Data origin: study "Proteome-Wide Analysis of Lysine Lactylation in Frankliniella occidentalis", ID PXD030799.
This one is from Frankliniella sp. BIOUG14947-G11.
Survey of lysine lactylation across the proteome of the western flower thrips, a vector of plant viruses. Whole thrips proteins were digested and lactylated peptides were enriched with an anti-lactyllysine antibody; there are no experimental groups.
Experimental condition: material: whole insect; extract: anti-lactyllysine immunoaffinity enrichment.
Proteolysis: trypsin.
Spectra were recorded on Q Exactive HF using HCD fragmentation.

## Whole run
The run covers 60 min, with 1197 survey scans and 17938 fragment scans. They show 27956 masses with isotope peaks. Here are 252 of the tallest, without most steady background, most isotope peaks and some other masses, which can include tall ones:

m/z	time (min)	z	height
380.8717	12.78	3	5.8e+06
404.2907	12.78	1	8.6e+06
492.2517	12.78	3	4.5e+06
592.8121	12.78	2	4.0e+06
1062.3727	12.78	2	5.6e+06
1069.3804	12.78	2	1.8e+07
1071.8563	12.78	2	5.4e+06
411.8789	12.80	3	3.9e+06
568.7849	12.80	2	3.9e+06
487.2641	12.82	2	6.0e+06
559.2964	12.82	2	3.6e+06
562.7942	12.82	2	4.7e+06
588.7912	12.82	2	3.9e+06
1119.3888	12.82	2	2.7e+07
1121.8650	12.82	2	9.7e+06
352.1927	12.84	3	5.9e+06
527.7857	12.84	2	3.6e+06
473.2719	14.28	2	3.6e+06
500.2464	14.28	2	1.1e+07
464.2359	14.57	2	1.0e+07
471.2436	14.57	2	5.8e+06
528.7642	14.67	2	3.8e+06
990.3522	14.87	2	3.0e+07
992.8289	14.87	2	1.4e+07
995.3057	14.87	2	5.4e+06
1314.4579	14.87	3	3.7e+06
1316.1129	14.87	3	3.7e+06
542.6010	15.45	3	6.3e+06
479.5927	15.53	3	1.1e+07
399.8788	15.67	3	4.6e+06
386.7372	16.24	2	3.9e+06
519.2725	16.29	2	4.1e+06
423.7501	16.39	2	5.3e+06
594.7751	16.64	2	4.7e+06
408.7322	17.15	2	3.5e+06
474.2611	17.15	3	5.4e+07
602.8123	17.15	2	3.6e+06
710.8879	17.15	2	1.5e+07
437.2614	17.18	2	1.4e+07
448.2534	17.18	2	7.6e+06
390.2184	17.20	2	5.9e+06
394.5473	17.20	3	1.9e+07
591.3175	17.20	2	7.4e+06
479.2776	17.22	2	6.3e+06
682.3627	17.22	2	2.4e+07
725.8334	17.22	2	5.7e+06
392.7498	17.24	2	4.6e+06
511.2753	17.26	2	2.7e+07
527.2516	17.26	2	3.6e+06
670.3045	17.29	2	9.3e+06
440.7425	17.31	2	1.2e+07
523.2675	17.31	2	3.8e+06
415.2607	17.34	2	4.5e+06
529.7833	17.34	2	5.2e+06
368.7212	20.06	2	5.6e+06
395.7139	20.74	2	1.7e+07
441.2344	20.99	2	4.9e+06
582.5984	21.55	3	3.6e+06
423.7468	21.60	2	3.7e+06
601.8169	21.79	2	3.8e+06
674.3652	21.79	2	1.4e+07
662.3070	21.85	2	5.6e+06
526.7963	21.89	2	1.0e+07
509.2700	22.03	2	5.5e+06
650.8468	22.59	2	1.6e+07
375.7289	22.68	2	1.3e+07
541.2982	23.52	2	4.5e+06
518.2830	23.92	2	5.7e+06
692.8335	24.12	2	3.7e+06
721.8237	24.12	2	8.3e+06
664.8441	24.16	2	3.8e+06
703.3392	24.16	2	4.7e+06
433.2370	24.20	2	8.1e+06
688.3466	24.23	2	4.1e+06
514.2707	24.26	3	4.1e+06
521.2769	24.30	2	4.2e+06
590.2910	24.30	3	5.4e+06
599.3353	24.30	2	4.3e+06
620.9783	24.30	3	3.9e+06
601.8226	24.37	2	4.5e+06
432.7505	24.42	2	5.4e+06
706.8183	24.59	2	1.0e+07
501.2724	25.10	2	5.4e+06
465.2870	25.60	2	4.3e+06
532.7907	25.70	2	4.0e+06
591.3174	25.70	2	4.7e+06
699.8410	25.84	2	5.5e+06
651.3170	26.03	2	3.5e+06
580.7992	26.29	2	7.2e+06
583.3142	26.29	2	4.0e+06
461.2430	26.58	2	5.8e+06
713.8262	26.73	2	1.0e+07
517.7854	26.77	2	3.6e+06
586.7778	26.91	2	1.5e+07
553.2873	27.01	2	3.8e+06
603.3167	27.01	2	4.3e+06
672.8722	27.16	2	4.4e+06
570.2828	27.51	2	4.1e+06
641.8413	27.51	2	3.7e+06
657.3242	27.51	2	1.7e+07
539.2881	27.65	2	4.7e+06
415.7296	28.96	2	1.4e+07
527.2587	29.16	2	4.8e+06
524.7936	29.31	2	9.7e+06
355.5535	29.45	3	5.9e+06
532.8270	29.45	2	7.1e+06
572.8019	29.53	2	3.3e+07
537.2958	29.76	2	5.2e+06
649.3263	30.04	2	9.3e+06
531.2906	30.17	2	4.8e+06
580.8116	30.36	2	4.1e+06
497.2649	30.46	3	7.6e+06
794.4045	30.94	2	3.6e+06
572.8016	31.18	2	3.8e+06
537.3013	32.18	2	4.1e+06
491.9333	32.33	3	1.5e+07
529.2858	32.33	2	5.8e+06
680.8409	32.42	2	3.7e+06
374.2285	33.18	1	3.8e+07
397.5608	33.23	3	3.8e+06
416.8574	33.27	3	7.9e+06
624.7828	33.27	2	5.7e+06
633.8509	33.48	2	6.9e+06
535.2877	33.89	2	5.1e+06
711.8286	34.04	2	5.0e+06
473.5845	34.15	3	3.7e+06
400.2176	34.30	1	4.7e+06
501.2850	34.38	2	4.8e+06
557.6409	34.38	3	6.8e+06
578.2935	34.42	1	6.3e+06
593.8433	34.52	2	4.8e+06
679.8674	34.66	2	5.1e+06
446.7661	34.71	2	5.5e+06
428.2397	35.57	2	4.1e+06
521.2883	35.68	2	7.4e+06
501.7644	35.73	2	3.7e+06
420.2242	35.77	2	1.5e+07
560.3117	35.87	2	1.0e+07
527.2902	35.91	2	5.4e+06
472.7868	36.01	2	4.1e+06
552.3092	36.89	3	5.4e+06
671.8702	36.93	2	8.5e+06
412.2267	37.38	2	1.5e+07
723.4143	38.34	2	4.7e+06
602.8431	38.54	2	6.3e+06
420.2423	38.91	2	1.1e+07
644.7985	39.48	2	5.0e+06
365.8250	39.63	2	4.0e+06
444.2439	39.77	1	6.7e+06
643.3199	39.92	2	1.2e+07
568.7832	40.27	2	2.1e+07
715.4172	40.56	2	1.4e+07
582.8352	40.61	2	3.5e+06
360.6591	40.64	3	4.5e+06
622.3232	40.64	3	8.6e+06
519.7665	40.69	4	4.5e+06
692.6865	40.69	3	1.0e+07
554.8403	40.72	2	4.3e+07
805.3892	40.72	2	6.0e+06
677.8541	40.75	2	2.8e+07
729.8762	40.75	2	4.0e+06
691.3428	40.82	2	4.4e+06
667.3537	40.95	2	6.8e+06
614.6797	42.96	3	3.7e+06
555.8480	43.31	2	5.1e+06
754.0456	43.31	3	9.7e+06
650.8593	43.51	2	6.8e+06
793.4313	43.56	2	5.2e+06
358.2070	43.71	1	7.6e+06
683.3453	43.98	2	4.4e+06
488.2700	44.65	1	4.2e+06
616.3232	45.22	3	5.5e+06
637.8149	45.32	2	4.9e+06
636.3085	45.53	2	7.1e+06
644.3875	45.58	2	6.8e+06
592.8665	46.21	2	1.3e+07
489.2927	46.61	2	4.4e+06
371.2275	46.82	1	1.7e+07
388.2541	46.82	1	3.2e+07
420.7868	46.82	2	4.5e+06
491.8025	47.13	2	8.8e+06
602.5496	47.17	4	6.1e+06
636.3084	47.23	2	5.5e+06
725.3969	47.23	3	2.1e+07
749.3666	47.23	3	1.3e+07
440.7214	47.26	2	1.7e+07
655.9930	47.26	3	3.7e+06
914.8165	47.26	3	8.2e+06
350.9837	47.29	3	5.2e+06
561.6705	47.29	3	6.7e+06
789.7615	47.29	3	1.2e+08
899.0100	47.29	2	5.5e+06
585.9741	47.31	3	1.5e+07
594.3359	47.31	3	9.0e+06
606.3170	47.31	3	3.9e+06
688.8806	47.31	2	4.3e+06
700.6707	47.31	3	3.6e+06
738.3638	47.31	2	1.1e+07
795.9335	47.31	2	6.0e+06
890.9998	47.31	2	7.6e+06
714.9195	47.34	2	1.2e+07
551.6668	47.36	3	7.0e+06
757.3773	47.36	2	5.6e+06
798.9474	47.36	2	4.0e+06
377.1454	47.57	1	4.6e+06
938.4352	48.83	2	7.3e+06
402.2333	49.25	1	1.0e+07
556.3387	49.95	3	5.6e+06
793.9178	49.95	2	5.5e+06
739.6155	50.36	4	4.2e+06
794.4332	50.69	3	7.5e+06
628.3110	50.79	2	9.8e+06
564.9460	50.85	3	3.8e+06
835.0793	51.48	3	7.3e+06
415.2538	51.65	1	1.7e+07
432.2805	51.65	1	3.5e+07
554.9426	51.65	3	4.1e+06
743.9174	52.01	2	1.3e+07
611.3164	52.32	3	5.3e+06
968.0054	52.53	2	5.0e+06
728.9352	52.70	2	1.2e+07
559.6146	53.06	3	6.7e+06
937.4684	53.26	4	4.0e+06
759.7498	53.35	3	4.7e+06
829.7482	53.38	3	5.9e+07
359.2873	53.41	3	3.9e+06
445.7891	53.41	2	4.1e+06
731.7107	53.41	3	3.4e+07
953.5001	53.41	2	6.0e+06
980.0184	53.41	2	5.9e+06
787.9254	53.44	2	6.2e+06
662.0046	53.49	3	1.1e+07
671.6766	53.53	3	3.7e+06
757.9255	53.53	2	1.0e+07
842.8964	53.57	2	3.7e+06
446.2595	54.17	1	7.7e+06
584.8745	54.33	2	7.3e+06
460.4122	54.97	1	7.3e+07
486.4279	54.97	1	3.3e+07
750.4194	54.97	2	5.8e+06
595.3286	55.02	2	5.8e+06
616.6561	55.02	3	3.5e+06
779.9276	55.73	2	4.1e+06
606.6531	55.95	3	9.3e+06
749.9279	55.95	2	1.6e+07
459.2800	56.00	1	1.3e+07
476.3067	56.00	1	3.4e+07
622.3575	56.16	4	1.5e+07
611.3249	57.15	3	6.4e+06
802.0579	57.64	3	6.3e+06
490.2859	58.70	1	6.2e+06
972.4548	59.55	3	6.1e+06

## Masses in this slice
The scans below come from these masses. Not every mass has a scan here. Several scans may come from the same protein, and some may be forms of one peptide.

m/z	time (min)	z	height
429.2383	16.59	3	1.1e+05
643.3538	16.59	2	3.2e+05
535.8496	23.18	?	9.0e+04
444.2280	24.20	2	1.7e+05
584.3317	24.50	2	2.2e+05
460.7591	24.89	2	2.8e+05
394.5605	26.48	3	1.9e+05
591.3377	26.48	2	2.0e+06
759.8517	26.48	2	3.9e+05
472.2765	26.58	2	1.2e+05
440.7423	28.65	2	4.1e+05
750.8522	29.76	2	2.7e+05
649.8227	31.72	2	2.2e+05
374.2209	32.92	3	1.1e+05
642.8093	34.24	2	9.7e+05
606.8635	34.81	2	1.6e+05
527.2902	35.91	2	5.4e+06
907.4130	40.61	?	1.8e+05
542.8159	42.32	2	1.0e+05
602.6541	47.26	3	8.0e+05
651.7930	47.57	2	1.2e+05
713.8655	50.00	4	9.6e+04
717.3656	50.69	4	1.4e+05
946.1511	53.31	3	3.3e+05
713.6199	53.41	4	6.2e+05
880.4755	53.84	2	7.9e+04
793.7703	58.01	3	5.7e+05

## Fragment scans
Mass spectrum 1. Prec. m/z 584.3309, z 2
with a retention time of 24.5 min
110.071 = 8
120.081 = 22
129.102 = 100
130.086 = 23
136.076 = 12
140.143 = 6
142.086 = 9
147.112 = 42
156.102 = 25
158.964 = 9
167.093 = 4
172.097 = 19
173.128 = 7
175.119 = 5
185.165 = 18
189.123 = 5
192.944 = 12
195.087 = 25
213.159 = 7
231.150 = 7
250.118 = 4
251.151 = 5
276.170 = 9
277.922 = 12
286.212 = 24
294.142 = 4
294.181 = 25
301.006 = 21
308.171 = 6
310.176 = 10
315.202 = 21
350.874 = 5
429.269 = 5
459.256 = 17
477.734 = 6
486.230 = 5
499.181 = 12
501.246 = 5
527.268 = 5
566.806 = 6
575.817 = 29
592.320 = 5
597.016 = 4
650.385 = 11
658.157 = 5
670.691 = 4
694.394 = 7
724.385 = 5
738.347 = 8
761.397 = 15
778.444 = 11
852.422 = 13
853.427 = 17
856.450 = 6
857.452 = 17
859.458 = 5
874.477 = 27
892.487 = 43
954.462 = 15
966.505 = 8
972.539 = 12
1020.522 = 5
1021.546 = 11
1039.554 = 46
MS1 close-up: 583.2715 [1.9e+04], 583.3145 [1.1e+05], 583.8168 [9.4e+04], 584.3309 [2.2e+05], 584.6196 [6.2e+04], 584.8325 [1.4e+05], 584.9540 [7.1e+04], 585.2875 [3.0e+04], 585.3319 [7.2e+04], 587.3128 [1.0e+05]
Best candidate: KFNQGK(cm)IFK
Conf.: 75%
Competing matches: none
What each peak is: 129.102 y1-18, 1039.554 y8, 892.487 y7, 147.112 y1, 575.817 precursor-17^2+, 874.477 b7, 294.181 y2, 130.086 y1-17, 120.081 imm(F), 857.452 b7-17, 761.397 b6, 650.385 y5, 778.444 y6, 1021.546 b8, 276.170 b2, 501.246 b4-17, 486.230 internal NQGK(cm)

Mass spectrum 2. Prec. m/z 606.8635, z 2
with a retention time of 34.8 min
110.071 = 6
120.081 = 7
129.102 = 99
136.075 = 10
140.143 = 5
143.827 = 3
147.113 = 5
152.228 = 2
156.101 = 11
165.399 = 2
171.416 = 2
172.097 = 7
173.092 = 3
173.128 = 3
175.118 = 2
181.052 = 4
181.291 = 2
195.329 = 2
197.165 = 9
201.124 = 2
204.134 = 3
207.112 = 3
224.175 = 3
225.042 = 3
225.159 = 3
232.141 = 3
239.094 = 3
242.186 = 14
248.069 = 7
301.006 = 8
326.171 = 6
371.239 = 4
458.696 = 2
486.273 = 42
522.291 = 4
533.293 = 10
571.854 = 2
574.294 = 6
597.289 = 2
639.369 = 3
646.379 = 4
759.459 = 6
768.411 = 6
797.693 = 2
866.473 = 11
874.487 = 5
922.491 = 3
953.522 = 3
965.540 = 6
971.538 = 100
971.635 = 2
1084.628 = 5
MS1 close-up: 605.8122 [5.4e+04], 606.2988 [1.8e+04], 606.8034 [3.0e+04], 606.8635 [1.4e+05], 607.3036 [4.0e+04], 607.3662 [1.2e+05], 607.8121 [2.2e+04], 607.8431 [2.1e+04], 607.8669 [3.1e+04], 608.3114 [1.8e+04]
Best candidate: KIPDLIK(lac)EGK
Conf.: 90%
Competing matches: none
What each peak is: 971.538 y8, 129.102 y1-18, 486.273 y8^2+, 242.186 b2, 533.293 y4, 768.411 internal PDLIK(lac)E, 326.171 internal IPD, 759.459 y6, 147.113 y1, 874.487 y7, 1084.628 y9, 646.379 y5, 204.134 y2, 225.159 b2-17, 953.522 y8-18, 224.175 b2-18, 639.369 internal PDLIK(lac)

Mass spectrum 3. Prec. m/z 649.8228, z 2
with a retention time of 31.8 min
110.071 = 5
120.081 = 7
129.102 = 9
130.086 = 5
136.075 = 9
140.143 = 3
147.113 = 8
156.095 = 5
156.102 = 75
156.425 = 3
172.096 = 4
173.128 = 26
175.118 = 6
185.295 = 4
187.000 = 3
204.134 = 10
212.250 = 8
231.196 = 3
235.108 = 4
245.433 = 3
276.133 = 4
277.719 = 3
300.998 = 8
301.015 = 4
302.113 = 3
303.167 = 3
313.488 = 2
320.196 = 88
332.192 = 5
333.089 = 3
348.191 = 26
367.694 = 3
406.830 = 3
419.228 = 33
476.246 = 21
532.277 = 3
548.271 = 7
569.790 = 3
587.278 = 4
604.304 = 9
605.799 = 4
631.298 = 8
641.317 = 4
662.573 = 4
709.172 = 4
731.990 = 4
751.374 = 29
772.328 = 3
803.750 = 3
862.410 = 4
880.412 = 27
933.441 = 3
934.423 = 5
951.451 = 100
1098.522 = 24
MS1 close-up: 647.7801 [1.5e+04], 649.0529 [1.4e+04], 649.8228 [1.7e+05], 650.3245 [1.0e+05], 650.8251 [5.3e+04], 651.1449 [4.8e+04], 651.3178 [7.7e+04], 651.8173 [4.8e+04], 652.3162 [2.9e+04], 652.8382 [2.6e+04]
Best candidate: K(lac)FAEFQGSQGK
Conf.: 90%
Competing matches: none
What each peak is: 951.451 y9, 320.196 a2, 419.228 b3, 751.374 y7, 880.412 b7, 173.128 a1, 348.191 b2, 1098.522 y10, 476.246 y5, 204.134 y2, 604.304 y6, 129.102 y1-18, 147.113 y1, 120.081 imm(F), 548.271 b4, 130.086 y1-17, 934.423 y9-17, 332.192 y3, 587.278 y6-17, 862.410 b7-18, 276.133 internal FQ, 933.441 y9-18

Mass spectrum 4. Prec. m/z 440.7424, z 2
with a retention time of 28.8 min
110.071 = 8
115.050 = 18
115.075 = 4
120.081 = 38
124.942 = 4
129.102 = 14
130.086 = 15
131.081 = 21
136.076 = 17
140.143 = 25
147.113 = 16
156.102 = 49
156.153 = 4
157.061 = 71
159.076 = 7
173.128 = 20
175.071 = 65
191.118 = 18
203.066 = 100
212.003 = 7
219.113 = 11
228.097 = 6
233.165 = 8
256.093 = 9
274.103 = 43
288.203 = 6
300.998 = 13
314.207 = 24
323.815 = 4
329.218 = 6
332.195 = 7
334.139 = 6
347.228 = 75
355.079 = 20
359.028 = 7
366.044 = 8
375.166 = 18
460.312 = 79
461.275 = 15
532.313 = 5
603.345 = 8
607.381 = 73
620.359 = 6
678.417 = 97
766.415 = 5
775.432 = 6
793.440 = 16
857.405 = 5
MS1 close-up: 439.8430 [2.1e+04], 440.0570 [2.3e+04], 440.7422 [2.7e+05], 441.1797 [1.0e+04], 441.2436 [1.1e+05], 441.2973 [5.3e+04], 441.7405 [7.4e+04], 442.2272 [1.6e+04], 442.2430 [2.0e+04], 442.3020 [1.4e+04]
Best candidate: SDAFLK(lac)K
Conf.: 75%
Competing matches: none
What each peak is: 203.066 b2, 678.417 y5, 460.312 y3, 347.228 y2, 607.381 y4, 175.071 a2, 274.103 b3, 120.081 imm(F), 314.207 internal LK(lac), 191.118 internal AF-28, 793.440 y6, 147.113 y1, 461.275 internal FLK(lac), 130.086 y1-17, 129.102 y1-18, 219.113 internal AF, 256.093 b3-18, 332.195 internal AFL, 775.432 y6-18, 334.139 internal DAF, 329.218 y2-18, 532.313 internal AFLK(lac)

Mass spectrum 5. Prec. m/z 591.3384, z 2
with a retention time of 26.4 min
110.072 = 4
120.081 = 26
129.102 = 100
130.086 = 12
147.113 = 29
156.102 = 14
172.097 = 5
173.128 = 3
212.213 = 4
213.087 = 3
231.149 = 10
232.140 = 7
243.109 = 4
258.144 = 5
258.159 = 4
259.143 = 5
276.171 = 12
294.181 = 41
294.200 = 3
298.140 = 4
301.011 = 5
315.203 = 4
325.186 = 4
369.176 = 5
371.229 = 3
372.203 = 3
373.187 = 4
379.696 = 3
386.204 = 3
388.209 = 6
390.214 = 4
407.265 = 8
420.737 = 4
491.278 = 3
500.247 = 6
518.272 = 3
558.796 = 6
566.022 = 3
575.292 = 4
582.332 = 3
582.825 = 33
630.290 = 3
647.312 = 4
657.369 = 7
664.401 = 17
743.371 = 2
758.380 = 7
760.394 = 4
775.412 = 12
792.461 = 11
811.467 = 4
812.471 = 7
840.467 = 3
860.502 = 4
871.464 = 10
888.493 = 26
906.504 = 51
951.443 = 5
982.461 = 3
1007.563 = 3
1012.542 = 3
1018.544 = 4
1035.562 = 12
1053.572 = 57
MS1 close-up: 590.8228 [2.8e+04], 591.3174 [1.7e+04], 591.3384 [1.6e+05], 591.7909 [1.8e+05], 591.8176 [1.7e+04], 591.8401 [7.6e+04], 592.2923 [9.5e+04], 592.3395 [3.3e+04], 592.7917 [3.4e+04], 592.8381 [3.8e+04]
Best candidate: KFNQGK(lac)IFK
Conf.: 90%
Competing matches: none
What each peak is: 129.102 y1-18, 1053.572 y8, 906.504 y7, 294.181 y2, 582.825 precursor-17^2+, 147.113 y1, 888.493 b7, 120.081 imm(F), 664.401 y5, 276.171 b2, 130.086 y1-17, 775.412 b6, 1035.562 b8, 792.461 y6, 871.464 b7-17, 407.265 y3, 758.380 b6-17, 500.247 internal NQGK(lac), 388.209 b6^2+, 258.144 internal GK(lac), 259.143 b2-17, 575.292 b5, 860.502 a7, 373.187 b3-17, 1018.544 b8-17, 258.159 b2-18, 390.214 b3, 243.109 internal NQ, 1007.563 a8, 372.203 b3-18, 371.229 internal GK(lac)I, 386.204 internal QGK(lac), 518.272 b4, 582.332 precursor-18^2+, 379.696 b6-17^2+

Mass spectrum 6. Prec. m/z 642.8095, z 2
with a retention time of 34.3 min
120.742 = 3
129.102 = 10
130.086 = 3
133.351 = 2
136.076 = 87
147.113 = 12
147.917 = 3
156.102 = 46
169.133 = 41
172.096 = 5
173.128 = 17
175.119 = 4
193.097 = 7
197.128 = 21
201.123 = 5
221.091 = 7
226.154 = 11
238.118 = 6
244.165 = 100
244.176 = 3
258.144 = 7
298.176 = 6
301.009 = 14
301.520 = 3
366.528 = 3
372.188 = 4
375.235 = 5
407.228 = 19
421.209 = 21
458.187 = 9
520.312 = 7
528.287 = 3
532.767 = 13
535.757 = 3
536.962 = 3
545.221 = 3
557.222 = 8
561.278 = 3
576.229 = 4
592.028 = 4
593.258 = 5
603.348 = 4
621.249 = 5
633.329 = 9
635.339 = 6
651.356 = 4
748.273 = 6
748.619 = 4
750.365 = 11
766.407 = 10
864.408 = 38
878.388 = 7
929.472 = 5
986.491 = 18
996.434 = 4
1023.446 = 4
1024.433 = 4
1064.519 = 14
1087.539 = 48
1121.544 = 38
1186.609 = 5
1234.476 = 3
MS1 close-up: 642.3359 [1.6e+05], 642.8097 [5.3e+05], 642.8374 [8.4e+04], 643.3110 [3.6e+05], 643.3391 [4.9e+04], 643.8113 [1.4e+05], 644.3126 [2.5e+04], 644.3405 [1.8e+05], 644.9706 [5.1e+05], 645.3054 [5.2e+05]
Best candidate: YGK(lac)NDDLYPK
Conf.: 90%
Competing matches: none
What each peak is: 244.165 y2, 136.076 imm(Y), 864.408 y7, 1121.544 y9, 421.209 b3, 407.228 y3, 1064.519 y8, 532.767 y8^2+, 147.113 y1, 226.154 y2-18, 750.365 y6, 129.102 y1-18, 458.187 internal NDDL, 258.144 internal GK(lac), 520.312 y4, 193.097 a2, 221.091 b2, 878.388 b7, 635.339 y5, 748.273 b6-17, 1023.446 b8-18, 1024.433 b8-17, 372.188 internal GK(lac)N, 545.221 internal K(lac)NDD, 561.278 y9^2+, 130.086 y1-17

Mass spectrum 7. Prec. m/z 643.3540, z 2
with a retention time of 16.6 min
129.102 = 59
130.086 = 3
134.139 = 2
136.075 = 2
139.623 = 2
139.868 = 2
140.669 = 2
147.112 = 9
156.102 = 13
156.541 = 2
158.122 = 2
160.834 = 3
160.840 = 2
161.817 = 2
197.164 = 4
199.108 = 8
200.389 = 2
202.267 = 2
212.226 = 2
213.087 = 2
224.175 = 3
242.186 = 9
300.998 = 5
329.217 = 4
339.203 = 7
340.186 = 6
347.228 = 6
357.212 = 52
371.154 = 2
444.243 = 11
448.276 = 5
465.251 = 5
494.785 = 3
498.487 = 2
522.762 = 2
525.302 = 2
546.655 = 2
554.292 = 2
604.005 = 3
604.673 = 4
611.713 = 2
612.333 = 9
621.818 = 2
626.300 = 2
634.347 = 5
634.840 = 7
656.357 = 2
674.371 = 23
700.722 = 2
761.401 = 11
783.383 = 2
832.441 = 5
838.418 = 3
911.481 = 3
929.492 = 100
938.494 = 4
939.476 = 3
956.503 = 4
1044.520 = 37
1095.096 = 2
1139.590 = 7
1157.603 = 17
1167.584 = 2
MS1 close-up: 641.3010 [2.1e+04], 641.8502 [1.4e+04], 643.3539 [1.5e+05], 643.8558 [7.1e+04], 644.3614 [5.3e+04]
Best candidate: KLDPASPETK(lac)K
Conf.: 90%
Competing matches: none
What each peak is: 929.492 y8, 129.102 y1-18, 357.212 b3, 1044.520 y9, 674.371 y5, 1157.603 y10, 761.401 y6, 242.186 b2, 147.112 y1, 612.333 b6, 339.203 b3-18, 1139.590 b10, 634.840 precursor-17^2+, 340.186 b3-17, 347.228 y2, 448.276 y3, 634.347 precursor-18^2+, 465.251 y8^2+, 832.441 y7, 329.217 a3, 939.476 b9, 224.175 b2-18, 911.481 y8-18, 130.086 y1-17, 656.357 y5-18, 522.762 y9^2+, 371.154 internal DPAS, 213.087 internal DP, 525.302 b5

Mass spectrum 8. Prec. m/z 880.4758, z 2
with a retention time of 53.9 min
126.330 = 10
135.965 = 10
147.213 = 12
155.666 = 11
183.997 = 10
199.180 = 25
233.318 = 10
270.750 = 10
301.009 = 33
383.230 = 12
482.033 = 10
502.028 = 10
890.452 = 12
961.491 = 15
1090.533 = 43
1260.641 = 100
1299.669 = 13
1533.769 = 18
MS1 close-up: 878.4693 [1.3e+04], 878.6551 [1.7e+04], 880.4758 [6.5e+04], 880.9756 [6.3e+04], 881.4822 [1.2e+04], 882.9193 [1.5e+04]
Best candidate: ILSSVGIEADK(lac)DALTR
Conf.: 40%
Competing matches: none
What each peak is: 1260.641 y11, 1090.533 y9, 199.180 a2, 1533.769 y14, 961.491 y8, 890.452 y7, 383.230 b4-18

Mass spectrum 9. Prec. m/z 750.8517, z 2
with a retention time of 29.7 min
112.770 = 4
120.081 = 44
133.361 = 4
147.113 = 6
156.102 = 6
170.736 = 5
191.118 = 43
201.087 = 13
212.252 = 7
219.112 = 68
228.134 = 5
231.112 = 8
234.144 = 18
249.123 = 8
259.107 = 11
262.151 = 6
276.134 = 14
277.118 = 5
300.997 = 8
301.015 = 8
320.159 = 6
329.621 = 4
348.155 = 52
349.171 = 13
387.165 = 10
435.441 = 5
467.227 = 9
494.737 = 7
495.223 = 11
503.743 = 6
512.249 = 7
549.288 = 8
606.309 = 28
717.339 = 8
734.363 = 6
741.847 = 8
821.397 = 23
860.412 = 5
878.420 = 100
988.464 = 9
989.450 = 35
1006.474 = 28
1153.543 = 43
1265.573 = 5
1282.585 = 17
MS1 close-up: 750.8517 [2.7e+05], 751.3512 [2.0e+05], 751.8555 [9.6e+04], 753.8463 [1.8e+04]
Best candidate: FAEFQGSQGK(lac)DSK
Conf.: 90%
Competing matches: none
What each peak is: 878.420 y8, 219.112 b2, 348.155 b3, 120.081 imm(F), 1153.543 y10, 191.118 a2, 989.450 y9-17, 606.309 y5, 1006.474 y9, 821.397 y7, 234.144 y2, 1282.585 y11, 276.134 internal FQ, 201.087 internal AE, 349.171 y3, 259.107 internal EF-18, 495.223 b4, 988.464 y9-18, 467.227 a4, 741.847 precursor-18^2+, 549.288 y4, 249.123 internal EF-28, 717.339 y6-17, 494.737 y9-18^2+, 503.743 y9^2+, 147.113 y1, 320.159 a3, 734.363 y6, 1265.573 y11-17, 277.118 internal EF, 860.412 y8-18

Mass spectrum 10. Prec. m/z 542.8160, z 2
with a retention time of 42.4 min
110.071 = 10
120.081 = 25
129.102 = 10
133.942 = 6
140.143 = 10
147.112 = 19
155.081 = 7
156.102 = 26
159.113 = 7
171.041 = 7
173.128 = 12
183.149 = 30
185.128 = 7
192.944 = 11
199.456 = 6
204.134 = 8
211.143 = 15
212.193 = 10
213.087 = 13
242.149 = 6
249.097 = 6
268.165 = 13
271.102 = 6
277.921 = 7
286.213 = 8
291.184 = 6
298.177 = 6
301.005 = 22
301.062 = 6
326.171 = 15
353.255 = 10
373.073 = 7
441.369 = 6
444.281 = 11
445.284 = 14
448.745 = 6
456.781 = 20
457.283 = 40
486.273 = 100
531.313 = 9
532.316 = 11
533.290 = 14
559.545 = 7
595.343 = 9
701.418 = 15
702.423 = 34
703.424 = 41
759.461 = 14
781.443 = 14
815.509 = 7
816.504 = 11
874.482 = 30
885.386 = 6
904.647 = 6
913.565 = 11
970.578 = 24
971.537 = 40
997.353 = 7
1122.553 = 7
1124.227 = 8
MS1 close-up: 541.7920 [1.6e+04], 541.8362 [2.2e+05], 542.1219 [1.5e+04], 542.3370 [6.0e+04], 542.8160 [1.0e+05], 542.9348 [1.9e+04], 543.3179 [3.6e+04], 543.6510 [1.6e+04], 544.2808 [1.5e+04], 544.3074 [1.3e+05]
Compared with scan 2, the neutral mass is about 128.10 Da lighter. The peaks in common include that scan's y1, y2, y4, y6, y7, y8 and y8^2+.
Best candidate: IPDLIK(lac)EGK
Conf.: 90%
Competing matches: none
What each peak is: 486.273 y8^2+, 971.537 y8, 874.482 y7, 183.149 a2, 147.112 y1, 326.171 b3, 211.143 b2, 759.461 y6, 533.290 y4, 129.102 y1-18, 204.134 y2, 298.177 a3

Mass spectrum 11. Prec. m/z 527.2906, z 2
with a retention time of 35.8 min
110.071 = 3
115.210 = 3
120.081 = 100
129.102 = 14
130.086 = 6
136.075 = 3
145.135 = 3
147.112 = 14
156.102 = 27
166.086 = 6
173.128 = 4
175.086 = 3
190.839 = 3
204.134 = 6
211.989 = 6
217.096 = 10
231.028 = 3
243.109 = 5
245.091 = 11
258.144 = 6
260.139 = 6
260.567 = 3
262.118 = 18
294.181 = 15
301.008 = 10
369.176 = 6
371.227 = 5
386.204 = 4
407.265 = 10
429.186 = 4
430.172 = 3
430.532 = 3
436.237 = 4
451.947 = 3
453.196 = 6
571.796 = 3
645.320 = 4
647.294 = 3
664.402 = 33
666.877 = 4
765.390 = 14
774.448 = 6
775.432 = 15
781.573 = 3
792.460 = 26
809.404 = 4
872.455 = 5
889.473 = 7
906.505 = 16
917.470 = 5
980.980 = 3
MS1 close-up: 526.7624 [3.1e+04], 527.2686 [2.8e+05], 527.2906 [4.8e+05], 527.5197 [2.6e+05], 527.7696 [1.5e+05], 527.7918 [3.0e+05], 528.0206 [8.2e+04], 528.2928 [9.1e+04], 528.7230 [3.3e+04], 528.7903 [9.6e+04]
Relative to scan 5, this peptide measures about 128.10 Da lighter. Shared peaks include scan 5's y1, y2, y3, y5, y6 and y7. Shifted by that mass: that scan's b3 to 262.118 (b2 here).
Best candidate: FNQGK(lac)IFK
Conf.: 90%
Competing matches: none
What each peak is: 120.081 imm(F), 664.402 y5, 792.460 y6, 262.118 b2, 906.505 y7, 775.432 y6-17, 294.181 y2, 147.112 y1, 129.102 y1-18, 245.091 b2-17, 407.265 y3, 130.086 y1-17, 258.144 internal GK(lac), 243.109 internal NQ, 371.227 internal GK(lac)I, 386.204 internal QGK(lac), 429.186 b4-18, 430.172 b4-17

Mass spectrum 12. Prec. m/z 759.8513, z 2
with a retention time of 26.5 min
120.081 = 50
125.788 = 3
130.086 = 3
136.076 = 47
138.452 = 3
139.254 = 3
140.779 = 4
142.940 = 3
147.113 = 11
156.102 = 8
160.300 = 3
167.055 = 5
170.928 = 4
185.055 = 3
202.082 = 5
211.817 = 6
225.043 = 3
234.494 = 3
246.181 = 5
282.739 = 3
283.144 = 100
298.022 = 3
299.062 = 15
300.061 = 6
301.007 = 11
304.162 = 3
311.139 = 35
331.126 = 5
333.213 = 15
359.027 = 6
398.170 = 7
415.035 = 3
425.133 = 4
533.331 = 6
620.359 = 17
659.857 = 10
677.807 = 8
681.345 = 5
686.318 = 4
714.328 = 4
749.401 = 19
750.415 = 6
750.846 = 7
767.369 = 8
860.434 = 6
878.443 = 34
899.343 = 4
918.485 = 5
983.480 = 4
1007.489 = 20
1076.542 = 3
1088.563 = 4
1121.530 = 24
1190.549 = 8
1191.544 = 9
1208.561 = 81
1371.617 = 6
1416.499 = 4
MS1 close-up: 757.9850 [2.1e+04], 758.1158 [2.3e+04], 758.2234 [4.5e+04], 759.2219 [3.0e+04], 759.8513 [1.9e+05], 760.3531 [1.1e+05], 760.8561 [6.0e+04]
Best candidate: FYSNEEESK(lac)SVK
Conf.: 90%
Competing matches: none
What each peak is: 283.144 a2, 1208.561 y10, 120.081 imm(F), 136.076 imm(Y), 311.139 b2, 878.443 y7, 1121.530 y9, 1007.489 y8, 749.401 y6, 620.359 y5, 333.213 y3, 147.113 y1, 1191.544 y10-17, 1190.549 y10-18, 677.807 y11-17^2+, 750.846 precursor-18^2+, 398.170 b3, 1371.617 y11, 533.331 y4, 860.434 y7-18, 331.126 internal SNE, 246.181 y2, 202.082 internal SN, 686.318 y11^2+, 899.343 b7, 130.086 y1-17

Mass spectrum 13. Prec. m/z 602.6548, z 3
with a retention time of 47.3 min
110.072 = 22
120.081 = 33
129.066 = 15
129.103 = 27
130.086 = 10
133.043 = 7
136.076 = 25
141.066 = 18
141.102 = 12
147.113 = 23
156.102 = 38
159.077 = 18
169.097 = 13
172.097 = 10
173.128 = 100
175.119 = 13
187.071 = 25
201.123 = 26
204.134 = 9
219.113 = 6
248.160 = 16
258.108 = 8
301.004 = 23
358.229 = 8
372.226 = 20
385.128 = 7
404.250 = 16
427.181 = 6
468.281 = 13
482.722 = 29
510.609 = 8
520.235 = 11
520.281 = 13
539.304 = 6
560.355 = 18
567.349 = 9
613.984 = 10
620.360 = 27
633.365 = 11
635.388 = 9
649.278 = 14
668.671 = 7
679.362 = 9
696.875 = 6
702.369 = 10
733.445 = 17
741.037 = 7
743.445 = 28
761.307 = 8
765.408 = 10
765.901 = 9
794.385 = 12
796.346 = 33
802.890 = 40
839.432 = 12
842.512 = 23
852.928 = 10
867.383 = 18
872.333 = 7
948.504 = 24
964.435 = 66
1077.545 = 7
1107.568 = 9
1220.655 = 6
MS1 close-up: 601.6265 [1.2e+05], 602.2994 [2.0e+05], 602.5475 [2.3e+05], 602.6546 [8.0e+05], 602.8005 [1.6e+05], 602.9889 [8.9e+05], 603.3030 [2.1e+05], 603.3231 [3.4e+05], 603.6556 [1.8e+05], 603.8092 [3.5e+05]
Best candidate: KFPLGK(lac)VPAFESNDGK
Conf.: 80%
Competing matches: K(lac)FPLGKVPAFESNDGK (confidence 5%)
What each peak is (first sequence): 964.435 y9, 120.081 imm(F), 796.346 y7, 482.722 y9^2+, 743.445 b6, 129.103 y1-18, 842.512 b7, 147.113 y1, 372.226 b6^2+, 867.383 y8, 649.278 y6, 468.281 internal PLGK(lac), 839.432 y15^2+, 520.235 y5, 130.086 y1-17, 204.134 y2, 567.349 internal PLGK(lac)V

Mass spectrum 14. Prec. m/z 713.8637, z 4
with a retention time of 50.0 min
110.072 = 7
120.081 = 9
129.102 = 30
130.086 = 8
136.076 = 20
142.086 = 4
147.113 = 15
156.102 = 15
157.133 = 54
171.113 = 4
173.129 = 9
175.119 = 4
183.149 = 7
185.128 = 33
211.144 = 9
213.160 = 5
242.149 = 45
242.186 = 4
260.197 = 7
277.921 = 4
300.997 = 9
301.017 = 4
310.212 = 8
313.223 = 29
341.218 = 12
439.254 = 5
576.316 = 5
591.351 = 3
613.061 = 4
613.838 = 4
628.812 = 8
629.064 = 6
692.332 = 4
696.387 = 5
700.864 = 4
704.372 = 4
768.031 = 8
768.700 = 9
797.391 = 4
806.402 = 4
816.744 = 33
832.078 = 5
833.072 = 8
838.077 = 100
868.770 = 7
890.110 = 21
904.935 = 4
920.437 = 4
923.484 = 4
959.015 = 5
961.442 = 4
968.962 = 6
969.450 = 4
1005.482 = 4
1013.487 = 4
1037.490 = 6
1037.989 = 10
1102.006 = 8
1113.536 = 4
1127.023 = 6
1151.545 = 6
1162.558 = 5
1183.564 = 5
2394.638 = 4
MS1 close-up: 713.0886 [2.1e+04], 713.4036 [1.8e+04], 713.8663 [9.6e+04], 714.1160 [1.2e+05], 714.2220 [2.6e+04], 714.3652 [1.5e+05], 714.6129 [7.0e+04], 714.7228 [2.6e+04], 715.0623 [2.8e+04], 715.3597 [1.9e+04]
Best candidate: ALGVPLVEHQTDLMK(cm)GEHM(ox)TPAYLK
Conf.: 65%
Competing matches: none
What each peak is: 838.077 y21^3+, 157.133 a2, 242.149 b3, 185.128 b2, 129.102 y1-18, 313.223 a4, 890.110 y23^3+, 136.076 imm(Y), 147.113 y1, 341.218 b4, 1037.989 y17^2+ iso1, 211.144 internal PL, 768.031 y19^3+, 1102.006 y18^2+, 130.086 y1-17, 310.212 internal VPL, 183.149 internal PL-28, 260.197 y2, 110.072 imm(H), 968.962 y16^2+, 1037.490 y17^2+, 1151.545 y19^2+, 439.254 internal PLVE, 1162.558 y10, 213.160 internal LV, 576.316 internal PLVEH, 704.372 internal PLVEHQ, 904.935 y15^2+, 242.186 y2-18, 171.113 internal LG, 591.351 y5

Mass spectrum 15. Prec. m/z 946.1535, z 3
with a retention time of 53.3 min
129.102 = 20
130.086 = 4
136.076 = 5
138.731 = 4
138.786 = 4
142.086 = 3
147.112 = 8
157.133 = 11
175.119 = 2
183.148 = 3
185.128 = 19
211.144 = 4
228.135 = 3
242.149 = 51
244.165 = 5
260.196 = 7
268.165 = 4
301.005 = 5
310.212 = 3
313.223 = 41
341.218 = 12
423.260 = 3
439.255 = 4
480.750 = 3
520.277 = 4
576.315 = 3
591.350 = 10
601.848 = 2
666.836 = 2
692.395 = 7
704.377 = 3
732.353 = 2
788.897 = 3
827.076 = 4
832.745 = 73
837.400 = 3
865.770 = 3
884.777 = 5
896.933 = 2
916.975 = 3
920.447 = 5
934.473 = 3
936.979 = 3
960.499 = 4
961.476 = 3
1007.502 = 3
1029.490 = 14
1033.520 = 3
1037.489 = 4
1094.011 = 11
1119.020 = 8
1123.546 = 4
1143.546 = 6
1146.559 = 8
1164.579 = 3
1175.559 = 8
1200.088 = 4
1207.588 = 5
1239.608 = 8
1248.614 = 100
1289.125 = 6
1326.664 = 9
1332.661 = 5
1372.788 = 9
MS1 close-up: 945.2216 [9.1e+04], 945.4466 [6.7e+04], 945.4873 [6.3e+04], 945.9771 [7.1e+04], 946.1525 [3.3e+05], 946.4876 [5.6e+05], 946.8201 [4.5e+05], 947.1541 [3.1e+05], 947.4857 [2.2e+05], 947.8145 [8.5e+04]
Best candidate: ALGVPLVEHQTDLMK(cm)GEHMTPAYLK
Conf.: 75%
Competing matches: none
What each peak is: 1248.614 y21^2+, 242.149 b3, 313.223 a4, 129.102 y1-18, 185.128 b2, 1029.490 y17^2+, 341.218 b4, 1094.011 y18^2+, 157.133 a2, 591.350 y5, 1326.664 y23^2+, 147.112 y1, 1146.559 y10, 1239.608 y21-18^2+, 260.196 y2, 692.395 y6, 1143.546 y19^2+, 1289.125 b23^2+, 884.777 y23^3+, 1207.588 b22^2+, 136.076 imm(Y), 1332.661 y11, 960.499 y8, 211.144 internal PL, 1200.088 y20^2+, 1123.546 b20^2+, 130.086 y1-17, 439.255 internal PLVE, 865.770 y22^3+, 788.897 y13^2+, 310.212 internal VPL, 576.315 internal PLVEH, 1007.502 b18^2+, 183.148 internal PL-28, 480.750 y8^2+, 423.260 y3, 837.400 y14-18^2+, 666.836 y11^2+, 732.353 y12^2+, 896.933 y15^2+

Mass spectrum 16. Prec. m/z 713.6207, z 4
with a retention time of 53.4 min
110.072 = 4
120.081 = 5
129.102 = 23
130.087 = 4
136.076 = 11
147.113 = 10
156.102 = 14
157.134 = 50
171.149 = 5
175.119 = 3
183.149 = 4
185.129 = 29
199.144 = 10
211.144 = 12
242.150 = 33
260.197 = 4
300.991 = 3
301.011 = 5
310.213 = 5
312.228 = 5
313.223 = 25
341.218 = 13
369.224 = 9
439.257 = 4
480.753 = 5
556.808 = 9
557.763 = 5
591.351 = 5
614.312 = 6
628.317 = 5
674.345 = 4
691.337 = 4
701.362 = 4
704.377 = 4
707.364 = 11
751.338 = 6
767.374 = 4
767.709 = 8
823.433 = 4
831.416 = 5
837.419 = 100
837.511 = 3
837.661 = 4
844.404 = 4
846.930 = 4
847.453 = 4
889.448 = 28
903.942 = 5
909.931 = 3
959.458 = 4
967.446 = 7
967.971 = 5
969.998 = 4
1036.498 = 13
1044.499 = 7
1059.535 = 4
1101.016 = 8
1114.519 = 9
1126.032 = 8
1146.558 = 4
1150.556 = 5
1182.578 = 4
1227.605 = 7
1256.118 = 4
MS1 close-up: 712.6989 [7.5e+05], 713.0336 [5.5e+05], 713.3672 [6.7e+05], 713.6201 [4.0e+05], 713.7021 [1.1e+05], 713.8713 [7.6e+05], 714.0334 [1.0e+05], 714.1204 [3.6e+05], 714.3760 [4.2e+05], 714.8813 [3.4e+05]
Best candidate: ALGVPLVEHQTDLMK(lac)GEHMTPAYLK at M+1
Conf.: 90%
Competing matches: none
What each peak is: 837.419 y21^3+, 157.134 a2, 242.150 b3, 185.129 b2, 889.448 y23^3+, 313.223 a4, 129.102 y1-18, 1036.498 y17^2+, 341.218 b4, 211.144 internal PL, 136.076 imm(Y), 147.113 y1, 1101.016 y18^2+, 767.709 y19^3+ iso1, 967.971 y16^2+, 903.942 y15^2+, 310.213 internal VPL, 1150.556 y19^2+, 591.351 y5, 480.753 y8^2+, 130.087 y1-17, 823.433 y7, 260.197 y2, 691.337 y17^3+, 183.149 internal PL-28, 767.374 y19^3+, 844.404 y14-18^2+, 704.377 internal PLVEHQ, 439.257 internal PLVE, 110.072 imm(H), 1146.558 y10, 959.458 y16-17^2+

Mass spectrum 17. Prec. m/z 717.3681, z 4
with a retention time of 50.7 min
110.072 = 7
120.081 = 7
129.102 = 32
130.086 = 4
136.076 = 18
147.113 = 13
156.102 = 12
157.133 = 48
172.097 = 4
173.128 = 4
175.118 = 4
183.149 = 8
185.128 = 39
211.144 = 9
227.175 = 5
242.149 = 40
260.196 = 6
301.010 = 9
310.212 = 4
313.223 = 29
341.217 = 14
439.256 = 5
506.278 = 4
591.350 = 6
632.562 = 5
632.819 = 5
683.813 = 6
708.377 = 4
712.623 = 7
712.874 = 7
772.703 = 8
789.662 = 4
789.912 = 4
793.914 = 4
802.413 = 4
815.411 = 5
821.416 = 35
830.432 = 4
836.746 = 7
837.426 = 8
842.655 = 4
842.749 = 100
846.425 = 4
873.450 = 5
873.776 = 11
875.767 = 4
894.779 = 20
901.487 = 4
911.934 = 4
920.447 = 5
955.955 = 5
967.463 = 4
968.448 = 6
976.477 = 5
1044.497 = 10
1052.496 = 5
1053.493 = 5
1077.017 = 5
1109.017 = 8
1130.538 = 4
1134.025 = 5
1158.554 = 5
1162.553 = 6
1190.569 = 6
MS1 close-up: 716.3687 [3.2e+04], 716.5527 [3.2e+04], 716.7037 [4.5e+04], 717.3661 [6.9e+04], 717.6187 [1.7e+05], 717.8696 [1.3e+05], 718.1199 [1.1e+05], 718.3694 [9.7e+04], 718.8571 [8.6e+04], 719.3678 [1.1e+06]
Best candidate: ALGVPLVEHQTDLMK(lac)GEHM(ox)TPAYLK
Conf.: 65%
Competing matches: none
What each peak is: 842.749 y21^3+, 157.133 a2, 242.149 b3, 185.128 b2, 821.416 y7-18, 129.102 y1-18, 313.223 a4, 894.779 y23^3+, 136.076 imm(Y), 341.217 b4, 147.113 y1, 1044.497 y17^2+, 211.144 internal PL, 1109.017 y18^2+, 183.149 internal PL-28, 772.703 y19^3+, 110.072 imm(H), 260.196 y2, 1162.553 y10, 591.350 y5, 1158.554 y19^2+, 439.256 internal PLVE, 1077.017 y18-64^2+, 130.086 y1-17, 310.212 internal VPL, 911.934 y15^2+, 875.767 y22^3+

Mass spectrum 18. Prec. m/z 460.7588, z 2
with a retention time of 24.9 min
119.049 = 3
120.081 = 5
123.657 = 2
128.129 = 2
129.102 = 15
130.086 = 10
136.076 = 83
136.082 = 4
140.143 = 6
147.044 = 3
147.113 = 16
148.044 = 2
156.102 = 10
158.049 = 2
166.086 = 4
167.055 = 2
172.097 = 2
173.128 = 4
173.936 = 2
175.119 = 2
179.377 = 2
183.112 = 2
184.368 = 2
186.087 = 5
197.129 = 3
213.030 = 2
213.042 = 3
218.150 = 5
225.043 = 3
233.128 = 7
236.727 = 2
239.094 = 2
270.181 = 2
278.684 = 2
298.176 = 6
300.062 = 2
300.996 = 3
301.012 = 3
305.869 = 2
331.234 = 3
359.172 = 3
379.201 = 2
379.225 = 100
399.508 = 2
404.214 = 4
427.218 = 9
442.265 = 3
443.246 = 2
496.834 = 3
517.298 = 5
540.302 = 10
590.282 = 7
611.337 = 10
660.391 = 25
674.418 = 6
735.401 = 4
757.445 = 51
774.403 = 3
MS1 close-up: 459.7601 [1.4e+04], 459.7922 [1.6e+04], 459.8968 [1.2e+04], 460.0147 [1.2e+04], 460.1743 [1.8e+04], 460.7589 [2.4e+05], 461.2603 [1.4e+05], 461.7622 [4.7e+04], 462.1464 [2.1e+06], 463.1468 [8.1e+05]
Best candidate: YPK(lac)ELAK
Conf.: 90%
Competing matches: none
What each peak is: 379.225 y6^2+, 136.076 imm(Y), 757.445 y6, 660.391 y5, 147.113 y1, 129.102 y1-18, 130.086 y1-17, 540.302 internal PK(lac)EL, 611.337 internal PK(lac)ELA, 427.218 internal PK(lac)E, 590.282 b4, 233.128 a2, 298.176 internal PK(lac), 218.150 y2, 331.234 y3, 442.265 y4-18, 774.403 b6, 443.246 y4-17, 270.181 internal PK(lac)-28

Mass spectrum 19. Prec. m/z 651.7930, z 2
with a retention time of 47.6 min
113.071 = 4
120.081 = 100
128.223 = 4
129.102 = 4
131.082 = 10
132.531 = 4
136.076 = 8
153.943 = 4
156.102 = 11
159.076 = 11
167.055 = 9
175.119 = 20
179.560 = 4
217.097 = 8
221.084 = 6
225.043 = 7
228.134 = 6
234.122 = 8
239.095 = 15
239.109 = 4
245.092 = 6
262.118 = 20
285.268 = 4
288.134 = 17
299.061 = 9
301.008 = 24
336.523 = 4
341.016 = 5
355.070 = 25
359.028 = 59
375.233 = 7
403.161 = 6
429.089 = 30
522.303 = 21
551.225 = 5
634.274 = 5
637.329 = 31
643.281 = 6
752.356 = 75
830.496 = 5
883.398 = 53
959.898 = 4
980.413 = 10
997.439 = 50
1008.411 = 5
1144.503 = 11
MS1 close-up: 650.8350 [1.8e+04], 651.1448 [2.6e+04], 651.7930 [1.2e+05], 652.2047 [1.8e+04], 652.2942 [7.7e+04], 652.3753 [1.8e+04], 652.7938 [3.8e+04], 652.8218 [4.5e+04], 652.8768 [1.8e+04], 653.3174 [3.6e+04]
Best candidate: GTFNMDDFK(lac)R
Conf.: 90%
Competing matches: none
What each peak is: 120.081 imm(F), 752.356 y5, 883.398 y6, 997.439 y7, 637.329 y4, 522.303 y3, 262.118 internal FN, 175.119 y1, 288.134 b3-18, 1144.503 y8, 159.076 b2, 131.082 a2, 980.413 y7-17, 234.122 internal FN-28, 375.233 y2, 643.281 precursor-17^2+, 403.161 b4-17, 551.225 b5

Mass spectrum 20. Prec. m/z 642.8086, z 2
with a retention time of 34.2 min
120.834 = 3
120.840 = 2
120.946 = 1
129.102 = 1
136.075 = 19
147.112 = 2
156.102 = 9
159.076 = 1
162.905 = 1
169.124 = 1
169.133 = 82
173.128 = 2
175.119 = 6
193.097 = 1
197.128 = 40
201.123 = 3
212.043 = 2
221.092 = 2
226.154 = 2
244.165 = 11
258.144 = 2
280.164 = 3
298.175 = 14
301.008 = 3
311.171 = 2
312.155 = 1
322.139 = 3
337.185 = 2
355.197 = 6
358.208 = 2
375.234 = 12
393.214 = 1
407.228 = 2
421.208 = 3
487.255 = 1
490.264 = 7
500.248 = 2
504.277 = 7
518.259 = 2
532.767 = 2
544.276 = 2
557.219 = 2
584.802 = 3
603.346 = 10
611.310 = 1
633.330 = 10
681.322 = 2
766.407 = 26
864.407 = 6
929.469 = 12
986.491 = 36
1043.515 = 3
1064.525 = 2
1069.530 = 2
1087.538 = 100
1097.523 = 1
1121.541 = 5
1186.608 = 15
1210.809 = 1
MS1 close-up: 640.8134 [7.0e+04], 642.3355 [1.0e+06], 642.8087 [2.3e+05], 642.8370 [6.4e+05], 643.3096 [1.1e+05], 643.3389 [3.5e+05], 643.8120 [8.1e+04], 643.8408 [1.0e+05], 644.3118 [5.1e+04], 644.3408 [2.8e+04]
Best candidate: YGK(lac)NDDLYPK
Conf.: 40%
Competing matches: none
What each peak is: 136.075 imm(Y), 244.165 y2, 864.407 y7, 1121.541 y9, 421.208 b3, 226.154 y2-18, 147.112 y1, 407.228 y3, 532.767 y8^2+, 1064.525 y8, 221.092 b2, 393.214 a3, 193.097 a2, 129.102 y1-18

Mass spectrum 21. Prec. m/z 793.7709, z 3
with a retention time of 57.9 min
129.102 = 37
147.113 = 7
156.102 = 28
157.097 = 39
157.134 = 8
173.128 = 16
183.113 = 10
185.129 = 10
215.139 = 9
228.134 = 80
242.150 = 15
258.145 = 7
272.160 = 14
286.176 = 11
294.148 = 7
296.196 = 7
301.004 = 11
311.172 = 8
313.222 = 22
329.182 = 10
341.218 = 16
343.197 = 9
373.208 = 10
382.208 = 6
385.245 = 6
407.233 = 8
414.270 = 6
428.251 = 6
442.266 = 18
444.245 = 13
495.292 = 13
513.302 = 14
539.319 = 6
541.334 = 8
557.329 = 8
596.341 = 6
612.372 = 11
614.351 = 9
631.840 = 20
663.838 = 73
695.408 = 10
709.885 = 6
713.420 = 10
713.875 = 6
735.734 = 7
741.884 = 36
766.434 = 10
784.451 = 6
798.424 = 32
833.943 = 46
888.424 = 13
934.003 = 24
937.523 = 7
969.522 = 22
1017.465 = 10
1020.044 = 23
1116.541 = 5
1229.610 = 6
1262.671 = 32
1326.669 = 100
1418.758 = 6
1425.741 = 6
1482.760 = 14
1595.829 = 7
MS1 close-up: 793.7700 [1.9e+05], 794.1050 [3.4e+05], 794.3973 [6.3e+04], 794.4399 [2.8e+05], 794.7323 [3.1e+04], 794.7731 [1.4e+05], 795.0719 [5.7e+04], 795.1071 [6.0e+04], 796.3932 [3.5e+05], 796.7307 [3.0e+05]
Best candidate: GVALTAK(lac)ALGVPLVEHQTDLM(ox)K
Conf.: 90%
Competing matches: none
What each peak is: 1326.669 y11, 228.134 b3, 663.838 y11^2+, 833.943 y15^2+, 157.097 b2, 129.102 a2, 741.884 y13^2+, 1262.671 y11-64, 798.424 y14^2+, 934.003 y16^2+, 1020.044 y18^2+, 969.522 y17^2+, 313.222 a4, 631.840 y11-64^2+, 442.266 b5, 341.218 b4, 242.150 internal ALG, 1482.760 y13, 513.302 b6, 272.160 internal AK(lac), 444.245 internal TAK(lac)A, 495.292 b6-18, 888.424 y7, 286.176 internal ALT, 713.420 b7, 1017.465 y8, 695.408 b7-18, 185.129 internal AL, 373.208 internal TAK(lac), 343.197 internal AK(lac)A, 215.139 internal LT, 407.233 y3, 157.134 internal AL-28, 147.113 y1, 294.148 y2, 937.523 y17-64^2+, 709.885 y13-64^2+, 784.451 b8, 385.245 internal K(lac)AL, 414.270 a5, 1418.758 y13-64, 1425.741 y12, 1229.610 y10, 1116.541 y9

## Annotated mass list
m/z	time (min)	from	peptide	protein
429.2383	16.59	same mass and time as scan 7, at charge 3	KLDPASPETK(lac)K	Elongation factor 1-gamma (A0A6J1S7G2)
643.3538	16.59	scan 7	KLDPASPETK(lac)K	Elongation factor 1-gamma (A0A6J1S7G2)
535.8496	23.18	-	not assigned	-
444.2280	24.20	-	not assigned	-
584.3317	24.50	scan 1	KFNQGK(cm)IFK (uncertain)	Elongation factor 1-gamma (A0A6J1S7G2), if the peptide is right
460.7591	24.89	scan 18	YPK(lac)ELAK	Elongation factor 1-gamma (A0A6J1S7G2)
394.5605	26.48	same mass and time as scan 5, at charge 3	KFNQGK(lac)IFK	Elongation factor 1-gamma (A0A6J1S7G2)
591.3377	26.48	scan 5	KFNQGK(lac)IFK	Elongation factor 1-gamma (A0A6J1S7G2)
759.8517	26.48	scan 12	FYSNEEESK(lac)SVK	Elongation factor 1-gamma (A0A6J1S7G2)
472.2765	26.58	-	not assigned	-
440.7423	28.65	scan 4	SDAFLK(lac)K (uncertain)	Elongation factor 1-gamma (A0A6J1S7G2), if the peptide is right
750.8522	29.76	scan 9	FAEFQGSQGK(lac)DSK	Elongation factor 1-gamma (A0A6J1S7G2)
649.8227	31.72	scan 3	K(lac)FAEFQGSQGK	Elongation factor 1-gamma (A0A6J1S7G2)
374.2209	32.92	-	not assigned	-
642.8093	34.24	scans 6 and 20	YGK(lac)NDDLYPK	Glutathione S-transferase 1 (A0A9C6XVB2)
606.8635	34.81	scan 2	KIPDLIK(lac)EGK	Large ribosomal subunit protein P2 (A0A6J1T7K4)
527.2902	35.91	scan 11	FNQGK(lac)IFK	Elongation factor 1-gamma (A0A6J1S7G2)
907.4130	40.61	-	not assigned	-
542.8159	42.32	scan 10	IPDLIK(lac)EGK	Large ribosomal subunit protein P2 (A0A6J1T7K4)
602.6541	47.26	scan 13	KFPLGK(lac)VPAFESNDGK (site uncertain)	Elongation factor 1-gamma (A0A6J1S7G2)
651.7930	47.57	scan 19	GTFNMDDFK(lac)R	Elongation factor 1-gamma (A0A6J1S7G2)
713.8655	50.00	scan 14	ALGVPLVEHQTDLMK(cm)GEHM(ox)TPAYLK (uncertain)	Glutathione S-transferase 1 (A0A9C6XVB2), if the peptide is right
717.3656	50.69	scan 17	ALGVPLVEHQTDLMK(lac)GEHM(ox)TPAYLK (uncertain)	Glutathione S-transferase 1 (A0A9C6XVB2), if the peptide is right
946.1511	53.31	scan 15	ALGVPLVEHQTDLMK(cm)GEHMTPAYLK (uncertain)	Glutathione S-transferase 1 (A0A9C6XVB2), if the peptide is right
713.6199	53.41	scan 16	ALGVPLVEHQTDLMK(lac)GEHMTPAYLK at M+1	Glutathione S-transferase 1 (A0A9C6XVB2)
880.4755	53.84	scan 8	ILSSVGIEADK(lac)DALTR (only a guess)	Large ribosomal subunit protein P2 (A0A6J1T7K4), if the peptide is right
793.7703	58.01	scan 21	GVALTAK(lac)ALGVPLVEHQTDLM(ox)K	Glutathione S-transferase 1 (A0A9C6XVB2)

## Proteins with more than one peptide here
- Scans 2 and 10: 2 peptides of Large ribosomal subunit protein P2 (LOC113213871, A0A6J1T7K4, Frankliniella occidentalis). These scans cover residues 50-59 of its 111 residues. Scan 8 may belong here too.
- Scans 3, 5, 7, 9, 11, 12, 13, 18 and 19: 9 peptides of Elongation factor 1-gamma (LOC113205514, A0A6J1S7G2, Frankliniella occidentalis). These scans cover residues 49-64, 217-230, 279-300, 320-326, 393-403 and 420-428 of its 428 residues. Scans 1 and 4 may belong here too.
- Scans 6, 16 and 21: 3 peptides of Glutathione S-transferase 1 (LOC113202715, A0A9C6XVB2, Frankliniella occidentalis). These scans cover residues 16-47 and 78-87 of its 216 residues. Scans 14, 15, 17 and 20 may belong here too.